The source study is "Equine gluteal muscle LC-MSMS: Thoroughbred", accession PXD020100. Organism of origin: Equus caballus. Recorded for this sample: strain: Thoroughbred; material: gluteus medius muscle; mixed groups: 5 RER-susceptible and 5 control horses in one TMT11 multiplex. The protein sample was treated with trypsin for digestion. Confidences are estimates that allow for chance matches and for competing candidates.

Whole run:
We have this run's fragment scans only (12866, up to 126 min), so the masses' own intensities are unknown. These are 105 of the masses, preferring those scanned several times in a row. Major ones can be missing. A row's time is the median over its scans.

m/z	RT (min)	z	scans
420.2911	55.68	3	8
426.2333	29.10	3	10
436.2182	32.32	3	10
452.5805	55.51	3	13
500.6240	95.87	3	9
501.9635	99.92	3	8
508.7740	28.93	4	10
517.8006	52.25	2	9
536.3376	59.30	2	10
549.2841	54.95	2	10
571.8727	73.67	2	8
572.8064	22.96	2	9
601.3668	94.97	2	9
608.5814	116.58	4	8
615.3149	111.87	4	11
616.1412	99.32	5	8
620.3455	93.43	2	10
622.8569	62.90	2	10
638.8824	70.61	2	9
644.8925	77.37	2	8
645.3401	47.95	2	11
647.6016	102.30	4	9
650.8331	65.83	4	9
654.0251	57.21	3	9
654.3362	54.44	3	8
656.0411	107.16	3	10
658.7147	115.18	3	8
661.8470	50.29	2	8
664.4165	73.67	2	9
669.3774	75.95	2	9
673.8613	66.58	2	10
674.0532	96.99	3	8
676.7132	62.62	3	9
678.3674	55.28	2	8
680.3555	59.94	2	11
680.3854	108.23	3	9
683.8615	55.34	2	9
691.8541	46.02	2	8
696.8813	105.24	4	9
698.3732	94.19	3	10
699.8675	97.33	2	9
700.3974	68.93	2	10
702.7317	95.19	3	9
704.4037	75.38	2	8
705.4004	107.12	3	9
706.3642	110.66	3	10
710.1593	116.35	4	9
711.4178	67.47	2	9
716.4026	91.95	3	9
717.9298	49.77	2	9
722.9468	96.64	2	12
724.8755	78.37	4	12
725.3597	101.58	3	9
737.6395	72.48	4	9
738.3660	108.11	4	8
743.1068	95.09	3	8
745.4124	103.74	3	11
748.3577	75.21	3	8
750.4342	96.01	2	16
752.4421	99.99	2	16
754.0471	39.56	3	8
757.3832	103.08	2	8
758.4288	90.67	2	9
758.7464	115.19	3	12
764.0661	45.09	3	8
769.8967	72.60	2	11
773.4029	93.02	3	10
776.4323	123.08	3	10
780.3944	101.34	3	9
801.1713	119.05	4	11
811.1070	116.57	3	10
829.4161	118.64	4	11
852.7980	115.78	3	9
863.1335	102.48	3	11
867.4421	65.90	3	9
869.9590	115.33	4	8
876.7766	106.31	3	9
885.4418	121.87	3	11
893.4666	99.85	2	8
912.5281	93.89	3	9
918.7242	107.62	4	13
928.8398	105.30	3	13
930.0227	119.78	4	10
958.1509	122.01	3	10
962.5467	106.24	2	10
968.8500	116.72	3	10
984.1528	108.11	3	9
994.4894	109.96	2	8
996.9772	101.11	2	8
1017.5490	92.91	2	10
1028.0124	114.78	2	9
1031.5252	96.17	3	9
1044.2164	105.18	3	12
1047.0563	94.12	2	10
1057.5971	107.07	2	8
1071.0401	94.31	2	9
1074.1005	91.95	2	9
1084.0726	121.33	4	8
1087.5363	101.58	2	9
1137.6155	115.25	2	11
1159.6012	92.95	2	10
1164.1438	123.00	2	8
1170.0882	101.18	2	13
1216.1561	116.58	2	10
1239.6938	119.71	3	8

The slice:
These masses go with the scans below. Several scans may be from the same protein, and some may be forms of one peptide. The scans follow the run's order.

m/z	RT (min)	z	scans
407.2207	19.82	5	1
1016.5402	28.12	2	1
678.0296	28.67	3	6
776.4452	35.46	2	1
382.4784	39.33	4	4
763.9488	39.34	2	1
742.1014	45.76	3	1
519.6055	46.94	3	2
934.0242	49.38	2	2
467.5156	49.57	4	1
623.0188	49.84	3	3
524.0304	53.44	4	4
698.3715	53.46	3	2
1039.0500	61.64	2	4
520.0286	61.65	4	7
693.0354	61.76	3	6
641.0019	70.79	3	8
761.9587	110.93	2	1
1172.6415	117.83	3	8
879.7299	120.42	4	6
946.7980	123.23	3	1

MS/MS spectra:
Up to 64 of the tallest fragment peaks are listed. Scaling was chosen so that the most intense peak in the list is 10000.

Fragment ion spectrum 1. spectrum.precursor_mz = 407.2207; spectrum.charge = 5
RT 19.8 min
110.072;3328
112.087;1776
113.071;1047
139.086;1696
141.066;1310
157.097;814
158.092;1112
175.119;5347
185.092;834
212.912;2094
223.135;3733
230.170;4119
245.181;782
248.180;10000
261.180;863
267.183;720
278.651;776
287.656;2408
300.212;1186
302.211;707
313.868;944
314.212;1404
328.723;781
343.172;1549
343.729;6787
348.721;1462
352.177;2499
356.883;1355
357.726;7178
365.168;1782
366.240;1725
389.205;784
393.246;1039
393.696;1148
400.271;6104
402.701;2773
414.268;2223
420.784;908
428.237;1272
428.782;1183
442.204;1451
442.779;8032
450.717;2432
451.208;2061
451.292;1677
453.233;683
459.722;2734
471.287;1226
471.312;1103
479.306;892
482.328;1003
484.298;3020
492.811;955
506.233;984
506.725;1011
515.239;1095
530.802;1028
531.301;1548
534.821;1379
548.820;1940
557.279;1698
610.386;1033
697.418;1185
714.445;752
Explained peaks: 175.119 -> y1 +R, 223.135 -> y3^2 +NR, 287.656 -> y4^2 +E, 352.177 -> y5^2 +E, 402.701 -> y6^2 +T, 459.722 -> y7^2 +N, 314.212 -> b3^2 +(tmt)-RLQ, 714.445 -> b4 +S, 357.726 -> b4^2, 414.268 -> b5^2 +I, 442.779 -> b6^2 +G, 158.092 -> y1-NH3, 428.237 -> y3-NH3, 557.279 -> y4-NH3, 278.651 -> y4-H2O^2, 343.172 -> y5-H2O^2, 393.696 -> y6-H2O^2, 450.717 -> y7-H2O^2, 451.208 -> y7-NH3^2, 515.239 -> y8-H2O^2, 482.328 -> b2-NH3, 610.386 -> b3-NH3, 697.418 -> b4-NH3, 348.721 -> b4-H2O^2, 484.298 -> b7-H2O^2, 548.820 -> b8-H2O^2, 112.087 -> immonium R-NH3, 230.170 -> cleaved tag
Rank 1: (tmt)-RLQSIGTENTEENRR (prob. 99%)
Source protein: Fructose-bisphosphate aldolase (ALDOA, A0A3Q2L254)

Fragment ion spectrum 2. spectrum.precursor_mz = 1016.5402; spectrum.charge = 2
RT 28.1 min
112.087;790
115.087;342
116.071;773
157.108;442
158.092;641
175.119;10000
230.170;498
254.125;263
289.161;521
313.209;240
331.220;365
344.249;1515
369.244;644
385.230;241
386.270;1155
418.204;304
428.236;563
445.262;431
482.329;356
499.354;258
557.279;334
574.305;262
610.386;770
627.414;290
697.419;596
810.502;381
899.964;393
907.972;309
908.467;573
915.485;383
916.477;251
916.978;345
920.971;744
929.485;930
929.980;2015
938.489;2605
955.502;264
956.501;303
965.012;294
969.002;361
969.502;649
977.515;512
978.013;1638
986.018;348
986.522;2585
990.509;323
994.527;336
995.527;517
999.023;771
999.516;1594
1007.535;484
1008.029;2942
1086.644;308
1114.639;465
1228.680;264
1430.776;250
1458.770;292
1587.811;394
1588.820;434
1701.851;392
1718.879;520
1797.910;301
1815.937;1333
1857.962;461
Explained peaks: 175.119 -> y1 +R, 331.220 -> y2 +R, 445.262 -> y3 +N, 574.305 -> y4 +E, 386.270 -> b1 +(tmt)-R, 499.354 -> b2 +L, 627.414 -> b3 +Q, 1114.639 -> b8, 1228.680 -> b9 +N, 1458.770 -> b11 +TE, 1587.811 -> b12 +E, 1701.851 -> b13 +N, 1857.962 -> b14 +R, 929.485 -> b14^2, 157.108 -> y1-H2O, 158.092 -> y1-NH3, 313.209 -> y2-H2O, 428.236 -> y3-NH3, 557.279 -> y4-NH3, 482.329 -> b2-NH3, 610.386 -> b3-NH3, 697.419 -> b4-NH3, 810.502 -> b5-NH3, 920.971 -> b14-NH3^2, 1086.644 -> a8, 1430.776 -> a11, 1007.535 -> p-H2O^2, 1008.029 -> p-NH3^2, 112.087 -> immonium R-NH3, 230.170 -> cleaved tag, 929.980 -> b14^2 iso1, 1588.820 -> b12 iso1
Rank 1: (tmt)-RLQSIGTENTEENRR (prob. 99%)
Source protein: Fructose-bisphosphate aldolase (ALDOA, A0A3Q2L254)

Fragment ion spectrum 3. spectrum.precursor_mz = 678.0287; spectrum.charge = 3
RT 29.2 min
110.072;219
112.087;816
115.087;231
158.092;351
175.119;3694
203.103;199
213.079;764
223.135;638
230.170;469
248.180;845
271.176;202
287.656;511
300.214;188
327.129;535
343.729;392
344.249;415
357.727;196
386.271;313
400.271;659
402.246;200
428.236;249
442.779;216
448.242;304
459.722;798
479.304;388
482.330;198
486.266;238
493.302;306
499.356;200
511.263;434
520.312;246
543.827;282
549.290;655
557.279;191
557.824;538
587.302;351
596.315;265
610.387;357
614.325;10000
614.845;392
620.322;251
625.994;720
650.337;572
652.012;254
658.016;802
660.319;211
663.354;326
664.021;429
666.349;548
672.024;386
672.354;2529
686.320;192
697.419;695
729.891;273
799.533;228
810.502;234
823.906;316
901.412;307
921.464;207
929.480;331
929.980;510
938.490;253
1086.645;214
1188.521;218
Same neutral mass as scan 2, in a different charge state. Recurring here: that scan's b1, b2, b14^2 and y1.
Explained peaks: 175.119 -> y1 +R, 223.135 -> y3^2 +NR, 287.656 -> y4^2 +E, 459.722 -> y7^2 +NTE, 823.906 -> y14^2, 386.271 -> b1 +(tmt)-R, 499.356 -> b2 +L, 357.727 -> b4^2 +QS, 442.779 -> b6^2 +IG, 493.302 -> b7^2 +T, 557.824 -> b8^2 +E, 614.845 -> b9^2 +N, 729.891 -> b11^2 +TE, 929.480 -> b14^2 +ENR, 158.092 -> y1-NH3, 428.236 -> y3-NH3, 557.279 -> y4-NH3, 686.320 -> y5-NH3, 901.412 -> y7-NH3, 1188.521 -> y10-NH3, 482.330 -> b2-NH3, 610.387 -> b3-NH3, 697.419 -> b4-NH3, 810.502 -> b5-NH3, 672.024 -> p-H2O^3, 672.354 -> p-NH3^3, 112.087 -> immonium R-NH3, 230.170 -> cleaved tag, 929.980 -> b14^2 iso1
Rank 1: (tmt)-RLQSIGTENTEENRR (prob. 99%)
Source protein: Fructose-bisphosphate aldolase (ALDOA, A0A3Q2L254)

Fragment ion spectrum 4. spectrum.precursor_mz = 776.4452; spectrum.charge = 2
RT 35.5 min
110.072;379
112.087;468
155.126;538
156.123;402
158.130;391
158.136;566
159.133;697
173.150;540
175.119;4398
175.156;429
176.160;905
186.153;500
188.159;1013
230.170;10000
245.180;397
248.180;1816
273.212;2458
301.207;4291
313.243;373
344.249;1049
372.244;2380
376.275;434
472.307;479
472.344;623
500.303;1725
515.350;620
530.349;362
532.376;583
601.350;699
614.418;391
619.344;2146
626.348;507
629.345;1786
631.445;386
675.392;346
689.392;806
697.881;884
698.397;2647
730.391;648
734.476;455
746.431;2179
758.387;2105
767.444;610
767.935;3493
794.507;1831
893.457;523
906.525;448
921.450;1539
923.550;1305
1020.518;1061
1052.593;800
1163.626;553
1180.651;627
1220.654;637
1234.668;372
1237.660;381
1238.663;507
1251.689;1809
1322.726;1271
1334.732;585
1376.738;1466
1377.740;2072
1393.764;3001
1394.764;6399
Explained peaks: 175.119 -> y1 +R, 532.376 -> y2 +K(tmt), 631.445 -> y3 +V, 794.507 -> y4 +Y, 923.550 -> y5 +E, 1052.593 -> y6 +E, 1180.651 -> y7 +Q, 1251.689 -> y8 +A, 626.348 -> y8^2, 301.207 -> b1 +(tmt)-A, 372.244 -> b2 +A, 500.303 -> b3 +Q, 629.345 -> b4 +E, 758.387 -> b5 +E, 921.450 -> b6 +Y, 1020.518 -> b7 +V, 689.392 -> b8^2 +K(tmt), 515.350 -> y2-NH3, 614.418 -> y3-NH3, 906.525 -> y5-NH3, 1163.626 -> y7-NH3, 1234.668 -> y8-NH3, 273.212 -> a1, 344.249 -> a2, 472.307 -> a3, 601.350 -> a4, 730.391 -> a5, 893.457 -> a6, 767.444 -> p-H2O^2, 767.935 -> p-NH3^2, 112.087 -> immonium R-NH3, 230.170 -> cleaved tag
Rank 1: (tmt)-AAQEEYVK(tmt)R (prob. 99%)
Source protein: Fructose-bisphosphate aldolase (ALDOA, A0A3Q2L254)

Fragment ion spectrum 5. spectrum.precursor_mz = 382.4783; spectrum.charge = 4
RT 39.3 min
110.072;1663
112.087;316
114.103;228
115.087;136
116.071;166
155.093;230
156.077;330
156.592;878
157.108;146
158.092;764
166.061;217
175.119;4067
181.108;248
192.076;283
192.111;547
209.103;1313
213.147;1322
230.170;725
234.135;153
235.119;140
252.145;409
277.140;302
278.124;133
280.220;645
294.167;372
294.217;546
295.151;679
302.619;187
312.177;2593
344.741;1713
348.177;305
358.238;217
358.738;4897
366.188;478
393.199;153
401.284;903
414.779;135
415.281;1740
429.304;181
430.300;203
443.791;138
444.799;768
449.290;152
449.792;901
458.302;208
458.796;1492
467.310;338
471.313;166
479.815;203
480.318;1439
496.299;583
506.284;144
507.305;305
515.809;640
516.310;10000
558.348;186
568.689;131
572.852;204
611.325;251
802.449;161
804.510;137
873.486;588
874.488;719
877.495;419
Explained peaks: 175.119 -> y1 +R, 312.177 -> y2 +H, 156.592 -> y2^2, 192.111 -> y3^2 +A, 496.299 -> y4 +I, 611.325 -> y5 +D, 294.217 -> b1^2 +(tmt)-K(tmt), 358.738 -> b2^2 +E, 415.281 -> b3^2 +L, 458.796 -> b4^2 +S, 516.310 -> b5^2 +D, 572.852 -> b6^2 +I, 157.108 -> y1-H2O, 158.092 -> y1-NH3, 294.167 -> y2-H2O, 295.151 -> y2-NH3, 366.188 -> y3-NH3, 449.792 -> b4-H2O^2, 507.305 -> b5-H2O^2, 181.108 -> int AH-CO, 209.103 -> int AH, 110.072 -> immonium H, 112.087 -> immonium R-NH3, 230.170 -> cleaved tag
Rank 1: (tmt)-K(tmt)ELSDIAHR (prob. 99%)
Source protein: Fructose-bisphosphate aldolase (ALDOA, A0A3Q2L254)

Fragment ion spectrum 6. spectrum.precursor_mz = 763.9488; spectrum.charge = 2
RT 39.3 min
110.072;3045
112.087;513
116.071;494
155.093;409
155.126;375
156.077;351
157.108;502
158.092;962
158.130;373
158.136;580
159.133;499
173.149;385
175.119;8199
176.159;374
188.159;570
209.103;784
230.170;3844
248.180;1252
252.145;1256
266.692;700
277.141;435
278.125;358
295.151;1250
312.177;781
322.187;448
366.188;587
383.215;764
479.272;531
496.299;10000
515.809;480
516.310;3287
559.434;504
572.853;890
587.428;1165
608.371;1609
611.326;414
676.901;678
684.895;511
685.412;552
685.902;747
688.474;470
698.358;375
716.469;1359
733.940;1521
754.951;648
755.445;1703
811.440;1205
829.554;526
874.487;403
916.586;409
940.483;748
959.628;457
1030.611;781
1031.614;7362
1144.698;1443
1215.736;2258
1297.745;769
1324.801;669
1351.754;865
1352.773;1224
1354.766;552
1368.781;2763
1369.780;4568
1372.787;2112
The same neutral mass as scan 5, in a different charge state and at about the same time. The peaks in common include scan 5's b5^2, b6^2, y1, y2, y4 and y5.
Explained peaks: 175.119 -> y1 +R, 312.177 -> y2 +H, 383.215 -> y3 +A, 496.299 -> y4 +I, 611.326 -> y5 +D, 698.358 -> y6 +S, 811.440 -> y7 +L, 940.483 -> y8 +E, 587.428 -> b1 +(tmt)-K(tmt), 716.469 -> b2 +E, 829.554 -> b3 +L, 916.586 -> b4 +S, 1031.614 -> b5 +D, 516.310 -> b5^2, 1144.698 -> b6 +I, 572.853 -> b6^2, 1215.736 -> b7 +A, 608.371 -> b7^2, 676.901 -> b8^2 +H, 157.108 -> y1-H2O, 158.092 -> y1-NH3, 295.151 -> y2-NH3, 366.188 -> y3-NH3, 479.272 -> y4-NH3, 559.434 -> a1, 688.474 -> a2, 754.951 -> p-H2O^2, 755.445 -> p-NH3^2, 209.103 -> int AH, 322.187 -> int IAH, 110.072 -> immonium H, 112.087 -> immonium R-NH3, 230.170 -> cleaved tag
Rank 1: (tmt)-K(tmt)ELSDIAHR (prob. 99%)
Source protein: Fructose-bisphosphate aldolase (ALDOA, A0A3Q2L254)

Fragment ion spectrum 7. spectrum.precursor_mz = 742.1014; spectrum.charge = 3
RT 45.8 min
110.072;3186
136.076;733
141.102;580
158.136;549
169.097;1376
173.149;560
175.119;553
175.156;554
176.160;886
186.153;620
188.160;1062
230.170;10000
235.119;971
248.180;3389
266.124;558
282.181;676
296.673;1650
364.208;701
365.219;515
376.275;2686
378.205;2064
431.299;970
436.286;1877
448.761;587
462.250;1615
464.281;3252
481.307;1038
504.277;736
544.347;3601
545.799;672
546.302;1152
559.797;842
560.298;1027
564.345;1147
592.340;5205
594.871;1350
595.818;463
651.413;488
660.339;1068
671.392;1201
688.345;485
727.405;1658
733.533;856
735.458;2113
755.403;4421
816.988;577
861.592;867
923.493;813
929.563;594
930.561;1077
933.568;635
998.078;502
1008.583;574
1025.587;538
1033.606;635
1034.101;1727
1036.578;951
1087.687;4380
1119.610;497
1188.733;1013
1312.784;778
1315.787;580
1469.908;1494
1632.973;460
Explained peaks: 376.275 -> y1 +K(tmt), 733.533 -> y2 +K(tmt), 861.592 -> y3 +Q, 431.299 -> y3^2, 1087.687 -> y5 +PE, 544.347 -> y5^2, 1188.733 -> y6 +T, 594.871 -> y6^2, 651.413 -> y7^2 +L, 1469.908 -> y9 +PA, 735.458 -> y9^2, 1632.973 -> y10 +Y, 816.988 -> y10^2, 464.281 -> b2 +(tmt)-PH, 592.340 -> b3 +Q, 296.673 -> b3^2, 755.403 -> b4 +Y, 378.205 -> b4^2, 923.493 -> b6 +PA, 462.250 -> b6^2, 1036.578 -> b7 +L, 1119.610 -> b8-H2O, 436.286 -> a2, 564.345 -> a3, 727.405 -> a4, 1008.583 -> a7, 141.102 -> int PA-CO, 169.097 -> int PA, 266.124 -> int HQ, 282.181 -> int PAL, 110.072 -> immonium H, 136.076 -> immonium Y, 230.170 -> cleaved tag
Rank 1: (tmt)-PHQYPALTPEQK(tmt)K(tmt) (prob. 99%)
Source protein: Fructose-bisphosphate aldolase (ALDOA, A0A3Q2L254)

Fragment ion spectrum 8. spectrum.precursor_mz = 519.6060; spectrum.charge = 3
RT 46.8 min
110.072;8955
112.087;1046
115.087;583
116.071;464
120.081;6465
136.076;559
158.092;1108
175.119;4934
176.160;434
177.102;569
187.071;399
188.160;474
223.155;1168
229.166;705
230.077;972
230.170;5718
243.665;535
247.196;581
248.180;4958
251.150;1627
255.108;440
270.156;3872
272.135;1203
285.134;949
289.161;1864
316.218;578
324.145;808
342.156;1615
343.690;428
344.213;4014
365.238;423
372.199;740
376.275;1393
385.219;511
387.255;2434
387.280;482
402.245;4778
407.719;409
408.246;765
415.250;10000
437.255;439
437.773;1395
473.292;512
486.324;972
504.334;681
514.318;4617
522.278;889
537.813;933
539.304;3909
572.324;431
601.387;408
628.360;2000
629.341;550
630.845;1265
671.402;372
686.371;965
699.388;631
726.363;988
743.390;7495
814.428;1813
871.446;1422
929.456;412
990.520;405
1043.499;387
Explained peaks: 175.119 -> y1 +R, 289.161 -> y2 +N, 402.245 -> y3 +L, 539.304 -> y4 +H, 270.156 -> y4^2, 686.371 -> y5 +F, 343.690 -> y5^2, 372.199 -> y6^2 +G, 407.719 -> y7^2 +A, 929.456 -> y8 +D, 1043.499 -> y9 +N, 344.213 -> b1 +(tmt)-N, 415.250 -> b2 +A, 514.318 -> b3 +V, 628.360 -> b4 +N, 743.390 -> b5 +D, 814.428 -> b6 +A, 871.446 -> b7 +G, 158.092 -> y1-NH3, 272.135 -> y2-NH3, 385.219 -> y3-NH3, 522.278 -> y4-NH3, 726.363 -> b5-NH3, 316.218 -> a1, 387.255 -> a2, 486.324 -> a3, 187.071 -> int DA, 223.155 -> int HL-CO, 230.077 -> int ND, 251.150 -> int HL, 285.134 -> int FH, 342.156 -> int GFH, 110.072 -> immonium H, 112.087 -> immonium R-NH3, 120.081 -> immonium F, 230.170 -> cleaved tag
Rank 1: (tmt)-NAVNDAGFHLNR (prob. 99%)
Source protein: Calpain-3 (CAPN3, A0A5F5Q268)

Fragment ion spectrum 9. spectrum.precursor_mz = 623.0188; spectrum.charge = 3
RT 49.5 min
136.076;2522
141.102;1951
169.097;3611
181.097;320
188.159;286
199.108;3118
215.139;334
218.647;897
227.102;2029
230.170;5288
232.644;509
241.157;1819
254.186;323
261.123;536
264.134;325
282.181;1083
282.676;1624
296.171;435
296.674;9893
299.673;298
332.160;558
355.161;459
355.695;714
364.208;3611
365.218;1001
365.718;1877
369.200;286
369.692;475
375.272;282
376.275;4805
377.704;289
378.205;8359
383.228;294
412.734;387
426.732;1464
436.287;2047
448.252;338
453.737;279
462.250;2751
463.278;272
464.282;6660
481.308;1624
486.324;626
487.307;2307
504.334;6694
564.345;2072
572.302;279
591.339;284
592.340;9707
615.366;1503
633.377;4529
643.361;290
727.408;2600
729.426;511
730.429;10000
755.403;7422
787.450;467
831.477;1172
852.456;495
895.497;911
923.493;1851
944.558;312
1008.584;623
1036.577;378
Compared with scan 7, the neutral mass is about 357.25 Da lighter. Shared peaks include scan 7's b3, b3^2, b4, b4^2, b6, b6^2, b7 and y1. Shifted by that mass, divided by the ion's charge: scan 7's y3 to 504.334 (y2 here), y5 to 730.429 (y4 here), y5^2 to 365.718 (y4^2 here), y6 to 831.477 (y5 here).
Explained peaks: 376.275 -> y1 +K(tmt), 504.334 -> y2 +Q, 633.377 -> y3 +E, 730.429 -> y4 +P, 365.718 -> y4^2, 831.477 -> y5 +T, 944.558 -> y6 +L, 464.282 -> b2 +(tmt)-PH, 232.644 -> b2^2, 592.340 -> b3 +Q, 296.674 -> b3^2, 755.403 -> b4 +Y, 378.205 -> b4^2, 852.456 -> b5 +P, 426.732 -> b5^2, 923.493 -> b6 +A, 462.250 -> b6^2, 1036.577 -> b7 +L, 486.324 -> y2-H2O, 487.307 -> y2-NH3, 615.366 -> y3-H2O, 369.200 -> b4-H2O^2, 369.692 -> b4-NH3^2, 453.737 -> b6-NH3^2, 436.287 -> a2, 564.345 -> a3, 727.408 -> a4, 895.497 -> a6, 1008.584 -> a7, 141.102 -> int PA-CO, 169.097 -> int PA, 181.097 -> int TP-H2O, 199.108 -> int TP, 215.139 -> int LT, 227.102 -> int PE, 261.123 -> int YP, 282.181 -> int PAL, 332.160 -> int YPA, 355.161 -> int PEQ, 383.228 -> int PALT, 136.076 -> immonium Y, 230.170 -> cleaved tag
Rank 1: (tmt)-PHQYPALTPEQK(tmt) (prob. 99%)
Source protein: Fructose-bisphosphate aldolase (ALDOA, A0A3Q2L254)

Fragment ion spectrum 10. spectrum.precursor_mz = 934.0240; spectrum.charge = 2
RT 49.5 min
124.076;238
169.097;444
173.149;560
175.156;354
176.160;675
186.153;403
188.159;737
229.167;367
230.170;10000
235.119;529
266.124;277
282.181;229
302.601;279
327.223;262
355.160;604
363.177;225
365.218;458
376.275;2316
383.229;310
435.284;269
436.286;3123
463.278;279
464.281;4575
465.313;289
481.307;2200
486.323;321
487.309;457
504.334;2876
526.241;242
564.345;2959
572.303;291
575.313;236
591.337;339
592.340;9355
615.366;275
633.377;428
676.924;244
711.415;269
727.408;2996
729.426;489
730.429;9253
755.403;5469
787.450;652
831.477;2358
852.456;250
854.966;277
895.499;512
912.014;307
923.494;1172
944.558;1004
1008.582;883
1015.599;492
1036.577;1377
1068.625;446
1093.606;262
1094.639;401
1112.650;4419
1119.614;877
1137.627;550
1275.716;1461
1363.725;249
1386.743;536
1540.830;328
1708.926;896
Same neutral mass as scan 9, at another charge and at about the same time. The peaks in common include scan 9's b6, b7, y1, y2, y3, y4, y5 and y6.
Explained peaks: 376.275 -> y1 +K(tmt), 504.334 -> y2 +Q, 633.377 -> y3 +E, 730.429 -> y4 +P, 831.477 -> y5 +T, 944.558 -> y6 +L, 1015.599 -> y7 +A, 1112.650 -> y8 +P, 1275.716 -> y9 +Y, 1540.830 -> y11 +HQ, 327.223 -> b1 +(tmt)-P, 464.281 -> b2 +H, 592.340 -> b3 +Q, 755.403 -> b4 +Y, 852.456 -> b5 +P, 923.494 -> b6 +A, 1036.577 -> b7 +L, 1137.627 -> b8 +T, 1363.725 -> b10 +PE, 486.323 -> y2-H2O, 487.309 -> y2-NH3, 615.366 -> y3-H2O, 1094.639 -> y8-H2O, 1386.743 -> y10-NH3, 575.313 -> b3-NH3, 1119.614 -> b8-H2O, 436.286 -> a2, 564.345 -> a3, 727.408 -> a4, 895.499 -> a6, 1008.582 -> a7, 169.097 -> int PA, 266.124 -> int HQ, 282.181 -> int PAL, 355.160 -> int PEQ, 383.229 -> int PALT, 526.241 -> int HQYP, 230.170 -> cleaved tag
Rank 1: (tmt)-PHQYPALTPEQK(tmt) (prob. 99%)
Source protein: Fructose-bisphosphate aldolase (ALDOA, A0A3Q2L254)

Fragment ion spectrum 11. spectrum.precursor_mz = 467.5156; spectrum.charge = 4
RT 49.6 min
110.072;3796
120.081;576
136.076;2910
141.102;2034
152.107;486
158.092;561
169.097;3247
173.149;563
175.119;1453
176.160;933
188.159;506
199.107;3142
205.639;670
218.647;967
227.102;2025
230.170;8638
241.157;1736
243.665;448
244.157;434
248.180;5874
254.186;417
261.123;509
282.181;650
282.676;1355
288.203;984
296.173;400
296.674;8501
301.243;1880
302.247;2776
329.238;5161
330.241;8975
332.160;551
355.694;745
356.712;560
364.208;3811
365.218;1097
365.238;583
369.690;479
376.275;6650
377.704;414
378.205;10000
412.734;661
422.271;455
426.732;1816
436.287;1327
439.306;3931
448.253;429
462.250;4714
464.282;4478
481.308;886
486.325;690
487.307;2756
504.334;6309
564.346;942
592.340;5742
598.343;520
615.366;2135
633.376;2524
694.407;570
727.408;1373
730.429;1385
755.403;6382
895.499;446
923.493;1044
Same neutral mass as scan 10, at another charge and at about the same time. Recurring here: scan 10's b2, b3, b4, b6, y1, y2, y3 and y4.
Explained peaks: 376.275 -> y1 +K(tmt), 504.334 -> y2 +Q, 633.376 -> y3 +E, 730.429 -> y4 +P, 464.282 -> b2 +(tmt)-PH, 592.340 -> b3 +Q, 296.674 -> b3^2, 755.403 -> b4 +Y, 378.205 -> b4^2, 426.732 -> b5^2 +P, 923.493 -> b6 +A, 462.250 -> b6^2, 486.325 -> y2-H2O, 487.307 -> y2-NH3, 244.157 -> y2-NH3^2, 615.366 -> y3-H2O, 356.712 -> y4-H2O^2, 369.690 -> b4-NH3^2, 436.287 -> a2, 564.346 -> a3, 727.408 -> a4, 895.499 -> a6, 141.102 -> int PA-CO, 169.097 -> int PA, 199.107 -> int TP, 227.102 -> int PE, 261.123 -> int YP, 282.181 -> int PAL, 332.160 -> int YPA, 110.072 -> immonium H, 136.076 -> immonium Y, 230.170 -> cleaved tag
Rank 1: (tmt)-PHQYPALTPEQK(tmt) (prob. 99%)
Source protein: Fructose-bisphosphate aldolase (ALDOA, A0A3Q2L254)

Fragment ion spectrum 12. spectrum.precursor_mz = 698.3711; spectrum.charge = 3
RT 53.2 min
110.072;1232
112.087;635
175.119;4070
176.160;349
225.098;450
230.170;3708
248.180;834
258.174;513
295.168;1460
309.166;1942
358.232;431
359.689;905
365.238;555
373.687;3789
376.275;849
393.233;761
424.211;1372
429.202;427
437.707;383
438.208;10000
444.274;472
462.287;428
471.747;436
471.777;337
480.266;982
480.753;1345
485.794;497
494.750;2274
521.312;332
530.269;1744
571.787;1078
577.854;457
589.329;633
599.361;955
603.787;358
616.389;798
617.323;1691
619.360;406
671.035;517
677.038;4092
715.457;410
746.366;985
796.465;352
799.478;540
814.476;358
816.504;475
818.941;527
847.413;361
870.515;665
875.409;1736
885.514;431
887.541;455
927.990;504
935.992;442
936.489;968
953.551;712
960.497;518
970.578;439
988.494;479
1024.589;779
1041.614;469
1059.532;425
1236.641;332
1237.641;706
Explained peaks: 175.119 -> y1 +R, 258.174 -> y4^2 +ALR, 616.389 -> y5 +T, 715.457 -> y6 +V, 358.232 -> y6^2, 816.504 -> y7 +T, 887.541 -> y8 +A, 444.274 -> y8^2, 393.233 -> b1 +(tmt)-Y, 480.266 -> b2 +S, 617.323 -> b3 +H, 309.166 -> b3^2, 746.366 -> b4 +E, 373.687 -> b4^2, 875.409 -> b5 +E, 438.208 -> b5^2, 988.494 -> b6 +I, 494.750 -> b6^2, 1059.532 -> b7 +A, 530.269 -> b7^2, 603.787 -> b8^2 +M(ox), 599.361 -> y5-NH3, 799.478 -> y7-NH3, 870.515 -> y8-NH3, 970.578 -> y9-CH4SO, 1041.614 -> y10-CH4SO, 429.202 -> b5-H2O^2, 365.238 -> a1, 589.329 -> a3, 847.413 -> a5, 960.497 -> a6, 677.038 -> p-CH4SO^3, 225.098 -> int SH, 110.072 -> immonium H, 112.087 -> immonium R-NH3, 230.170 -> cleaved tag
Rank 1: (tmt)-YSHEEIAM(ox)ATVTALRR (prob. 99%)
Source protein: Fructose-bisphosphate aldolase (ALDOA, A0A3Q2L254)

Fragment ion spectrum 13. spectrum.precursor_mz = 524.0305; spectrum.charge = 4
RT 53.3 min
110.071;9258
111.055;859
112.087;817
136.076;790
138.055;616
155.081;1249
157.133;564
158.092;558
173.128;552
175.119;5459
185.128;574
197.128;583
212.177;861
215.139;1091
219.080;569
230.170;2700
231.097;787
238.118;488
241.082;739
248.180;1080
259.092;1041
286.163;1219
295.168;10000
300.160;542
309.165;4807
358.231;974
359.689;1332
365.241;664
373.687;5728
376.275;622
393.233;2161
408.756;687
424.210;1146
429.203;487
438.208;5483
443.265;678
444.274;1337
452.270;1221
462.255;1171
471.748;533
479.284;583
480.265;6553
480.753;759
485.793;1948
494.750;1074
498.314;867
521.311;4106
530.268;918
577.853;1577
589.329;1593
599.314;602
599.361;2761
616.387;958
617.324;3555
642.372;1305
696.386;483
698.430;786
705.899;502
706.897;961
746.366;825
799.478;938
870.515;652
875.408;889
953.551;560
The same neutral mass as scan 12, in a different charge state and at about the same time. Recurring here: scan 12's b5, b5^2, b6^2, b7^2, y1, y5, y6^2 and y8^2.
Explained peaks: 175.119 -> y1 +R, 616.387 -> y5, 358.231 -> y6^2 +V, 408.756 -> y7^2 +T, 444.274 -> y8^2 +A, 393.233 -> b1 +(tmt)-Y, 480.265 -> b2 +S, 617.324 -> b3 +H, 309.165 -> b3^2, 746.366 -> b4 +E, 373.687 -> b4^2, 875.408 -> b5 +E, 438.208 -> b5^2, 494.750 -> b6^2 +I, 530.268 -> b7^2 +A, 158.092 -> y1-NH3, 498.314 -> y4-NH3, 599.361 -> y5-NH3, 698.430 -> y6-NH3, 799.478 -> y7-NH3, 870.515 -> y8-NH3, 462.255 -> b2-H2O, 599.314 -> b3-H2O, 300.160 -> b3-H2O^2, 429.203 -> b5-H2O^2, 365.241 -> a1, 452.270 -> a2, 589.329 -> a3, 157.133 -> int IA-CO, 185.128 -> int IA, 219.080 -> int AM(ox), 231.097 -> int EE-CO, 241.082 -> int EE-H2O, 259.092 -> int EE, 110.071 -> immonium H, 112.087 -> immonium R-NH3, 136.076 -> immonium Y, 230.170 -> cleaved tag
Rank 1: (tmt)-YSHEEIAM(ox)ATVTALRR (prob. 99%)
Source protein: Fructose-bisphosphate aldolase (ALDOA, A0A3Q2L254)

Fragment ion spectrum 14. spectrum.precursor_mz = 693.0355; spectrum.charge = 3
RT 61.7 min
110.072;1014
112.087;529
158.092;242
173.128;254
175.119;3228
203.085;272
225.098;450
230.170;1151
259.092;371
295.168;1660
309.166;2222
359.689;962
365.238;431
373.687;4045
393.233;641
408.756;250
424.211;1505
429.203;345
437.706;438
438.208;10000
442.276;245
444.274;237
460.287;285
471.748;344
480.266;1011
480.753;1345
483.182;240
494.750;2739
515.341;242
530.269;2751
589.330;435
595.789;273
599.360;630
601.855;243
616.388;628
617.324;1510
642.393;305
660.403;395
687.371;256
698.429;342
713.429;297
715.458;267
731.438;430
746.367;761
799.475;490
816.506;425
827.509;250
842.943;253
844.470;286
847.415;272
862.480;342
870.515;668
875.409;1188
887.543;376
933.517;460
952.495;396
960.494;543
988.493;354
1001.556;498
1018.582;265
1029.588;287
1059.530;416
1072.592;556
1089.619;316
Relative to scan 12, the neutral mass is about 16.01 Da lighter. The peaks in common include that scan's b7, b7^2, y1, y5, y6, y7, y8 and y8^2. Moved by the same mass, divided by the ion's charge: that scan's b8^2 to 595.789.
Explained peaks: 175.119 -> y1 +R, 515.341 -> y4 +ALR, 616.388 -> y5 +T, 715.458 -> y6 +V, 816.506 -> y7 +T, 408.756 -> y7^2, 887.543 -> y8 +A, 444.274 -> y8^2, 1018.582 -> y9 +M, 1089.619 -> y10 +A, 601.855 -> y11^2 +I, 842.943 -> y15^2, 393.233 -> b1 +(tmt)-Y, 480.266 -> b2 +S, 617.324 -> b3 +H, 309.166 -> b3^2, 746.367 -> b4 +E, 373.687 -> b4^2, 875.409 -> b5 +E, 438.208 -> b5^2, 988.493 -> b6 +I, 494.750 -> b6^2, 1059.530 -> b7 +A, 530.269 -> b7^2, 595.789 -> b8^2 +M, 158.092 -> y1-NH3, 599.360 -> y5-NH3, 698.429 -> y6-NH3, 799.475 -> y7-NH3, 870.515 -> y8-NH3, 1001.556 -> y9-NH3, 1072.592 -> y10-NH3, 429.203 -> b5-H2O^2, 365.238 -> a1, 589.330 -> a3, 847.415 -> a5, 960.494 -> a6, 203.085 -> int AM, 225.098 -> int SH, 259.092 -> int EE, 442.276 -> int TALR, 483.182 -> int SHEE, 110.072 -> immonium H, 112.087 -> immonium R-NH3, 230.170 -> cleaved tag
Rank 1: (tmt)-YSHEEIAMATVTALRR (prob. 99%)
Source protein: Fructose-bisphosphate aldolase (ALDOA, A0A3Q2L254)

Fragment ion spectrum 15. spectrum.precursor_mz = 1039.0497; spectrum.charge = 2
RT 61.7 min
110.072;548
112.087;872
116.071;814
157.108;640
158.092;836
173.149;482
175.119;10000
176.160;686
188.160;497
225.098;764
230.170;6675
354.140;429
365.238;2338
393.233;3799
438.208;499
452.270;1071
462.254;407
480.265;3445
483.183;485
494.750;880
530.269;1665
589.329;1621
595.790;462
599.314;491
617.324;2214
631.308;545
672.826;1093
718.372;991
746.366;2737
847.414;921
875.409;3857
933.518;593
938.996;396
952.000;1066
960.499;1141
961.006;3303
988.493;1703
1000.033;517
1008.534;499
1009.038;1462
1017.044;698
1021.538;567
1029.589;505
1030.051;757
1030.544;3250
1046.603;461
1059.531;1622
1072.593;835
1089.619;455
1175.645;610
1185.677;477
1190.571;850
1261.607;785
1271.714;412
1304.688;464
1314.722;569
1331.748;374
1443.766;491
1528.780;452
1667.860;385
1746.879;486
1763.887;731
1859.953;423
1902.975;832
Same neutral mass as scan 14, in a different charge state and at about the same time. Recurring here: that scan's b3, b4, b5, b6, b7, b8^2, y1 and y10.
Explained peaks: 175.119 -> y1 +R, 1089.619 -> y10, 1331.748 -> y12 +EI, 393.233 -> b1 +(tmt)-Y, 480.265 -> b2 +S, 617.324 -> b3 +H, 746.366 -> b4 +E, 875.409 -> b5 +E, 988.493 -> b6 +I, 1059.531 -> b7 +A, 1190.571 -> b8 +M, 595.790 -> b8^2, 1261.607 -> b9 +A, 631.308 -> b9^2, 1746.879 -> b14, 952.000 -> b15^2 +R, 157.108 -> y1-H2O, 158.092 -> y1-NH3, 1072.593 -> y10-NH3, 1185.677 -> y11-NH3, 1314.722 -> y12-NH3, 1443.766 -> y13-NH3, 1667.860 -> y15-NH3, 462.254 -> b2-H2O, 599.314 -> b3-H2O, 672.826 -> b10-H2O^2, 365.238 -> a1, 452.270 -> a2, 589.329 -> a3, 718.372 -> a4, 847.414 -> a5, 960.499 -> a6, 1030.051 -> p-H2O^2, 1030.544 -> p-NH3^2, 225.098 -> int SH, 354.140 -> int SHE, 483.183 -> int SHEE, 110.072 -> immonium H, 112.087 -> immonium R-NH3, 230.170 -> cleaved tag
Rank 1: (tmt)-YSHEEIAMATVTALRR (prob. 99%)
Source protein: Fructose-bisphosphate aldolase (ALDOA, A0A3Q2L254)

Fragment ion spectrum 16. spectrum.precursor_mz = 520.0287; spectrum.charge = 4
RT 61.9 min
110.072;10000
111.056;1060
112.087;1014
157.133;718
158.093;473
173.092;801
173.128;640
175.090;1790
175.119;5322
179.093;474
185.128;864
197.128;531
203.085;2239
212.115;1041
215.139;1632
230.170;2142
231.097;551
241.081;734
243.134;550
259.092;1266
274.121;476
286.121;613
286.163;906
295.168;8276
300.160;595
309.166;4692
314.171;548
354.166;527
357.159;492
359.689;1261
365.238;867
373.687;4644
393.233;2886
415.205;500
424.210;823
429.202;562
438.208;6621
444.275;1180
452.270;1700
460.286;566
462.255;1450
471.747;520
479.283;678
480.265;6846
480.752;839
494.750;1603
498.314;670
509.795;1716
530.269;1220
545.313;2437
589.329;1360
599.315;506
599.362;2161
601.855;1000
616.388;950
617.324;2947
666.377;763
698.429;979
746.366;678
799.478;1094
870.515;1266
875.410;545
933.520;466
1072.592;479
Same neutral mass as scan 15, in a different charge state and at about the same time. Shared peaks include that scan's b1, b2, b3, b4, b5 and y1.
Explained peaks: 175.119 -> y1 +R, 616.388 -> y5, 444.275 -> y8^2 +ATV, 509.795 -> y9^2 +M, 545.313 -> y10^2 +A, 601.855 -> y11^2 +I, 666.377 -> y12^2 +E, 393.233 -> b1 +(tmt)-Y, 480.265 -> b2 +S, 617.324 -> b3 +H, 309.166 -> b3^2, 746.366 -> b4 +E, 373.687 -> b4^2, 875.410 -> b5 +E, 438.208 -> b5^2, 494.750 -> b6^2 +I, 530.269 -> b7^2 +A, 158.093 -> y1-NH3, 498.314 -> y4-NH3, 599.362 -> y5-NH3, 698.429 -> y6-NH3, 799.478 -> y7-NH3, 870.515 -> y8-NH3, 1072.592 -> y10-NH3, 462.255 -> b2-H2O, 599.315 -> b3-H2O, 300.160 -> b3-H2O^2, 429.202 -> b5-H2O^2, 365.238 -> a1, 452.270 -> a2, 589.329 -> a3, 157.133 -> int IA-CO, 173.092 -> int AT, 175.090 -> int AM-CO, 185.128 -> int IA, 203.085 -> int AM, 215.139 -> int EI-CO, 231.097 -> int EE-CO, 241.081 -> int EE-H2O, 243.134 -> int EI, 259.092 -> int EE, 274.121 -> int AMA, 314.171 -> int EIA, 110.072 -> immonium H, 112.087 -> immonium R-NH3, 230.170 -> cleaved tag
Rank 1: (tmt)-YSHEEIAMATVTALRR (prob. 99%)
Source protein: Fructose-bisphosphate aldolase (ALDOA, A0A3Q2L254)

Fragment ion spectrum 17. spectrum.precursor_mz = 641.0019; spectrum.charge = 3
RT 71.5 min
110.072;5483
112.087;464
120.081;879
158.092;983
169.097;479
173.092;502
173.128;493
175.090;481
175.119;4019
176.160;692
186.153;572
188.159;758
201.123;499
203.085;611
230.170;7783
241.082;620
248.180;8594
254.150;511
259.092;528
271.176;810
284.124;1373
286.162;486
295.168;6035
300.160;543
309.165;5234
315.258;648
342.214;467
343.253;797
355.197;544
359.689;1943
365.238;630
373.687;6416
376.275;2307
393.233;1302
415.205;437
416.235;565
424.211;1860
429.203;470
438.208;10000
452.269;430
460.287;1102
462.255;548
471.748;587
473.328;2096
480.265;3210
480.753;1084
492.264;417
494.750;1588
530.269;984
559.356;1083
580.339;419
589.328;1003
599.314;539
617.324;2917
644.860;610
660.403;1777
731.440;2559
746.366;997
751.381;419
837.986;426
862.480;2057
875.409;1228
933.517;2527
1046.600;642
Relative to scan 14, this peptide measures about 156.10 Da lighter. Shared peaks include that scan's b3^2, b4, b4^2, b5, b5^2, b6^2, b7^2 and y1. Shifted by that mass: scan 14's y5 to 460.287 (y4 here), y6 to 559.356 (y5 here), y7 to 660.403 (y6 here), y8 to 731.440 (y7 here), y9 to 862.480 (y8 here).
Explained peaks: 175.119 -> y1 +R, 460.287 -> y4 +TAL, 559.356 -> y5 +V, 660.403 -> y6 +T, 731.440 -> y7 +A, 862.480 -> y8 +M, 933.517 -> y9 +A, 1046.600 -> y10 +I, 393.233 -> b1 +(tmt)-Y, 480.265 -> b2 +S, 617.324 -> b3 +H, 309.165 -> b3^2, 746.366 -> b4 +E, 373.687 -> b4^2, 875.409 -> b5 +E, 438.208 -> b5^2, 494.750 -> b6^2 +I, 530.269 -> b7^2 +A, 158.092 -> y1-NH3, 271.176 -> y2-NH3, 342.214 -> y3-NH3, 462.255 -> b2-H2O, 599.314 -> b3-H2O, 300.160 -> b3-H2O^2, 429.203 -> b5-H2O^2, 365.238 -> a1, 452.269 -> a2, 589.328 -> a3, 173.092 -> int AT, 173.128 -> int TV-CO, 175.090 -> int AM-CO, 201.123 -> int TV, 203.085 -> int AM, 241.082 -> int EE-H2O, 259.092 -> int EE, 110.072 -> immonium H, 112.087 -> immonium R-NH3, 230.170 -> cleaved tag
Rank 1: (tmt)-YSHEEIAMATVTALR (prob. 99%)
Source protein: Fructose-bisphosphate aldolase (ALDOA, A0A3Q2L254)

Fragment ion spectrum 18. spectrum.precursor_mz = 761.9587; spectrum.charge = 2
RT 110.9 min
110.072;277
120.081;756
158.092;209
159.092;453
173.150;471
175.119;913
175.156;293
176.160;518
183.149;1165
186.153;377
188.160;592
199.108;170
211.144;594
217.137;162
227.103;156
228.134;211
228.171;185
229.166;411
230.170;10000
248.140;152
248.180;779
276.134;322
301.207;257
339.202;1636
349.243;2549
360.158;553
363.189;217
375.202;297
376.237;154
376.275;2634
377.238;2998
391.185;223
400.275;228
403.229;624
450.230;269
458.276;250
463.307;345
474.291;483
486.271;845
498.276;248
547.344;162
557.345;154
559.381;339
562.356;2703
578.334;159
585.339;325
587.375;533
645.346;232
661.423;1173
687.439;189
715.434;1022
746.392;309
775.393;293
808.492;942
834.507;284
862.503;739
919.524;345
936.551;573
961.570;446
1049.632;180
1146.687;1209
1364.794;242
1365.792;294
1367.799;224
Explained peaks: 376.275 -> y1 +K(tmt), 562.356 -> y2 +W, 661.423 -> y3 +V, 808.492 -> y4 +F, 936.551 -> y5 +Q, 1049.632 -> y6 +I, 1146.687 -> y7 +P, 377.238 -> b1 +(tmt)-F, 474.291 -> b2 +P, 587.375 -> b3 +I, 715.434 -> b4 +Q, 862.503 -> b5 +F, 961.570 -> b6 +V, 919.524 -> y5-NH3, 349.243 -> a1, 559.381 -> a3, 687.439 -> a4, 834.507 -> a5, 183.149 -> int PI-CO, 211.144 -> int PI, 248.140 -> int QF-CO, 276.134 -> int QF, 339.202 -> int PIQ, 375.202 -> int QFV, 486.271 -> int PIQF, 585.339 -> int PIQFV, 120.081 -> immonium F, 159.092 -> immonium W, 230.170 -> cleaved tag
Rank 1: (tmt)-FPIQFVWK(tmt) (prob. 99%)
Source protein: Calpain-3 (CAPN3, A0A5F5Q268)

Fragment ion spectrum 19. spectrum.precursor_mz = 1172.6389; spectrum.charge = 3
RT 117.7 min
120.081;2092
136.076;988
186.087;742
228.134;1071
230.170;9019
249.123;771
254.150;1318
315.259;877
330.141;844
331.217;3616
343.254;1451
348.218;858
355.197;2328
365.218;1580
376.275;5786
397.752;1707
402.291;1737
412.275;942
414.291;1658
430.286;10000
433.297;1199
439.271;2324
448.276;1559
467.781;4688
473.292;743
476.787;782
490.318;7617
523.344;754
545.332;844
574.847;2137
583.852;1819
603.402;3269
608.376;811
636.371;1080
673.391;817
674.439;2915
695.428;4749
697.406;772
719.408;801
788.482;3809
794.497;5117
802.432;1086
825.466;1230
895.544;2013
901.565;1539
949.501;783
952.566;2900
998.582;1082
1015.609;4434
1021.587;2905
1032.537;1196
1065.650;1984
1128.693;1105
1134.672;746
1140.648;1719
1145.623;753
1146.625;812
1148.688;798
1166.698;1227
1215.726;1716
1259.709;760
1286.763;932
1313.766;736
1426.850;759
Explained peaks: 376.275 -> y1 +K(tmt), 490.318 -> y2 +N, 603.402 -> y3 +I, 674.439 -> y4 +A, 788.482 -> y5 +N, 901.565 -> y6 +L, 1015.609 -> y7 +N, 1128.693 -> y8 +I, 1215.726 -> y9 +S, 1286.763 -> y10 +A, 331.217 -> b1 +(tmt)-T, 430.286 -> b2 +V, 695.428 -> b5 +PPA, 794.497 -> b6 +V, 895.544 -> b7 +T, 952.566 -> b8 +G, 1065.650 -> b9 +I, 1166.698 -> b10 +T, 1313.766 -> b11 +F, 1426.850 -> b12 +L, 473.292 -> y2-NH3, 998.582 -> y7-NH3, 412.275 -> b2-H2O, 1148.688 -> b10-H2O, 402.291 -> a2, 186.087 -> int GQ, 228.134 -> int IN, 249.123 -> int TF, 330.141 -> int SGGQ, 365.218 -> int VPPA, 120.081 -> immonium F, 230.170 -> cleaved tag
Rank 1: (tmt)-TVPPAVTGITFLSGGQSEEEASINLNAINK(tmt) (prob. 99%)
Source protein: Fructose-bisphosphate aldolase (ALDOA, A0A3Q2L254)

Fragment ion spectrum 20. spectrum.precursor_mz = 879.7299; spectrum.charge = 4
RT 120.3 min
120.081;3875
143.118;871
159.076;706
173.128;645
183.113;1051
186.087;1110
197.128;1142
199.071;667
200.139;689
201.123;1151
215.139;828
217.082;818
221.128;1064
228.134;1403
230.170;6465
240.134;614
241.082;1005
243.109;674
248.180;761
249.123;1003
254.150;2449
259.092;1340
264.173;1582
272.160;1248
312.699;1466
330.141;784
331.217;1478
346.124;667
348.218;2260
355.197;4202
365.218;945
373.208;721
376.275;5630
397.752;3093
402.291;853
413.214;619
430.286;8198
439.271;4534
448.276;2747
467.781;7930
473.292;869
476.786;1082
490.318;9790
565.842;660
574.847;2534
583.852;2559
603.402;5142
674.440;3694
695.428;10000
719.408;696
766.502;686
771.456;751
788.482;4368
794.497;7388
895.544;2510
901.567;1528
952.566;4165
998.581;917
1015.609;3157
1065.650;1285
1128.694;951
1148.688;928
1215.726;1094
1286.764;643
Same neutral mass as scan 19, in a different charge state, but 3 min later. Recurring here: scan 19's y3, y4, y5, y6, y7, y8, y9 and y10.
Explained peaks: 376.275 -> y1 +K(tmt), 490.318 -> y2 +N, 603.402 -> y3 +I, 674.440 -> y4 +A, 788.482 -> y5 +N, 901.567 -> y6 +L, 1015.609 -> y7 +N, 1128.694 -> y8 +I, 1215.726 -> y9 +S, 1286.764 -> y10 +A, 331.217 -> b1 +(tmt)-T, 430.286 -> b2 +V, 695.428 -> b5 +PPA, 794.497 -> b6 +V, 895.544 -> b7 +T, 952.566 -> b8 +G, 1065.650 -> b9 +I, 473.292 -> y2-NH3, 771.456 -> y5-NH3, 998.581 -> y7-NH3, 1148.688 -> b10-H2O, 402.291 -> a2, 766.502 -> a6, 159.076 -> int TG, 173.128 -> int VT-CO, 183.113 -> int VT-H2O, 186.087 -> int GQ, 197.128 -> int VP, 199.071 -> int SE-H2O, 200.139 -> int IN-CO, 201.123 -> int VT, 215.139 -> int IT, 217.082 -> int SE, 221.128 -> int TF-CO, 228.134 -> int IN, 241.082 -> int EE-H2O, 243.109 -> int GGQ, 249.123 -> int TF, 254.150 -> int AVT-H2O, 259.092 -> int EE, 272.160 -> int AVT, 330.141 -> int SGGQ, 346.124 -> int SEE, 365.218 -> int VPPA, 373.208 -> int TGIT, 413.214 -> int NLNA, 120.081 -> immonium F, 230.170 -> cleaved tag
Rank 1: (tmt)-TVPPAVTGITFLSGGQSEEEASINLNAINK(tmt) (prob. 99%)
Source protein: Fructose-bisphosphate aldolase (ALDOA, A0A3Q2L254)

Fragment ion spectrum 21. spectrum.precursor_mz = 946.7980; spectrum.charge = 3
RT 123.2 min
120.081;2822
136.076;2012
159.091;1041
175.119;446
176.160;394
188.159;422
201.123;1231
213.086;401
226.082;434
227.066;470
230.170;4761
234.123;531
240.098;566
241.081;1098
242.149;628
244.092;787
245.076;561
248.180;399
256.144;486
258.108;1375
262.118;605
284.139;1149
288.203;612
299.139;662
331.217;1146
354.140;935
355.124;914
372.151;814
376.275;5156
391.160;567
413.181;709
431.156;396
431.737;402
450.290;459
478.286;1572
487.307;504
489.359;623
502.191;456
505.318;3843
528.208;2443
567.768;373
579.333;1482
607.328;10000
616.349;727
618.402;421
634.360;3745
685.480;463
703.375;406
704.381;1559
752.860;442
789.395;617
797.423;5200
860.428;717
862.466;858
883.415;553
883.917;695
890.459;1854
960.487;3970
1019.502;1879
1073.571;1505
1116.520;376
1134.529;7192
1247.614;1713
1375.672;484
Explained peaks: 376.275 -> y1 +K(tmt), 489.359 -> y2 +I, 618.402 -> y3 +E, 789.395 -> b6, 860.428 -> b7 +A, 120.081 -> immonium F, 230.170 -> cleaved tag
Rank 1: (tmt)-GGNTTEAMEDFTGGVTEFFEIK(tmt) (prob. 60%); or something unlisted (prob. 40%)
Source protein: Calpain-3 (CAPN3, A0A5F5Q268), if the peptide is right

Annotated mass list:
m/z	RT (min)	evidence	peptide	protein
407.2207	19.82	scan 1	(tmt)-RLQSIGTENTEENRR	ALDOA
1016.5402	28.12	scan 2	(tmt)-RLQSIGTENTEENRR	ALDOA
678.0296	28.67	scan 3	(tmt)-RLQSIGTENTEENRR	ALDOA
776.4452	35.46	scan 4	(tmt)-AAQEEYVK(tmt)R	ALDOA
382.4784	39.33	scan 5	(tmt)-K(tmt)ELSDIAHR	ALDOA
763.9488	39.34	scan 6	(tmt)-K(tmt)ELSDIAHR	ALDOA
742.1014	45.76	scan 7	(tmt)-PHQYPALTPEQK(tmt)K(tmt)	ALDOA
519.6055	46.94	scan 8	(tmt)-NAVNDAGFHLNR	CAPN3
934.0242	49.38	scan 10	(tmt)-PHQYPALTPEQK(tmt)	ALDOA
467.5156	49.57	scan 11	(tmt)-PHQYPALTPEQK(tmt)	ALDOA
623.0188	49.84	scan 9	(tmt)-PHQYPALTPEQK(tmt)	ALDOA
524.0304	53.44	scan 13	(tmt)-YSHEEIAM(ox)ATVTALRR	ALDOA
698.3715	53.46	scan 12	(tmt)-YSHEEIAM(ox)ATVTALRR	ALDOA
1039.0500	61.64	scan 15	(tmt)-YSHEEIAMATVTALRR	ALDOA
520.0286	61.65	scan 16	(tmt)-YSHEEIAMATVTALRR	ALDOA
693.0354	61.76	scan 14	(tmt)-YSHEEIAMATVTALRR	ALDOA
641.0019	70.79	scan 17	(tmt)-YSHEEIAMATVTALR	ALDOA
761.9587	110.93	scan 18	(tmt)-FPIQFVWK(tmt)	CAPN3
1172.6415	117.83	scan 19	(tmt)-TVPPAVTGITFLSGGQSEEEASINLNAINK(tmt)	ALDOA
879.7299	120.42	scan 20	(tmt)-TVPPAVTGITFLSGGQSEEEASINLNAINK(tmt)	ALDOA
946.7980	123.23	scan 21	(tmt)-GGNTTEAMEDFTGGVTEFFEIK(tmt) (uncertain)	CAPN3, if the peptide is right

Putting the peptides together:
- Scans 1, 2, 3, 4, 5, 6, 7, 9, 10, 11, 12, 13, 14, 15, 16, 17, 19 and 20: 8 peptides of Fructose-bisphosphate aldolase (ALDOA, A0A3Q2L254). These scans cover residues 46-66, 87-101, 288-333 and 367-375 of its 408 residues.
- Scans 8 and 18: 2 peptides of Calpain-3 (CAPN3, A0A5F5Q268). These scans cover residues 93-100 and 749-760 of its 821 residues. Scan 21 may belong here too.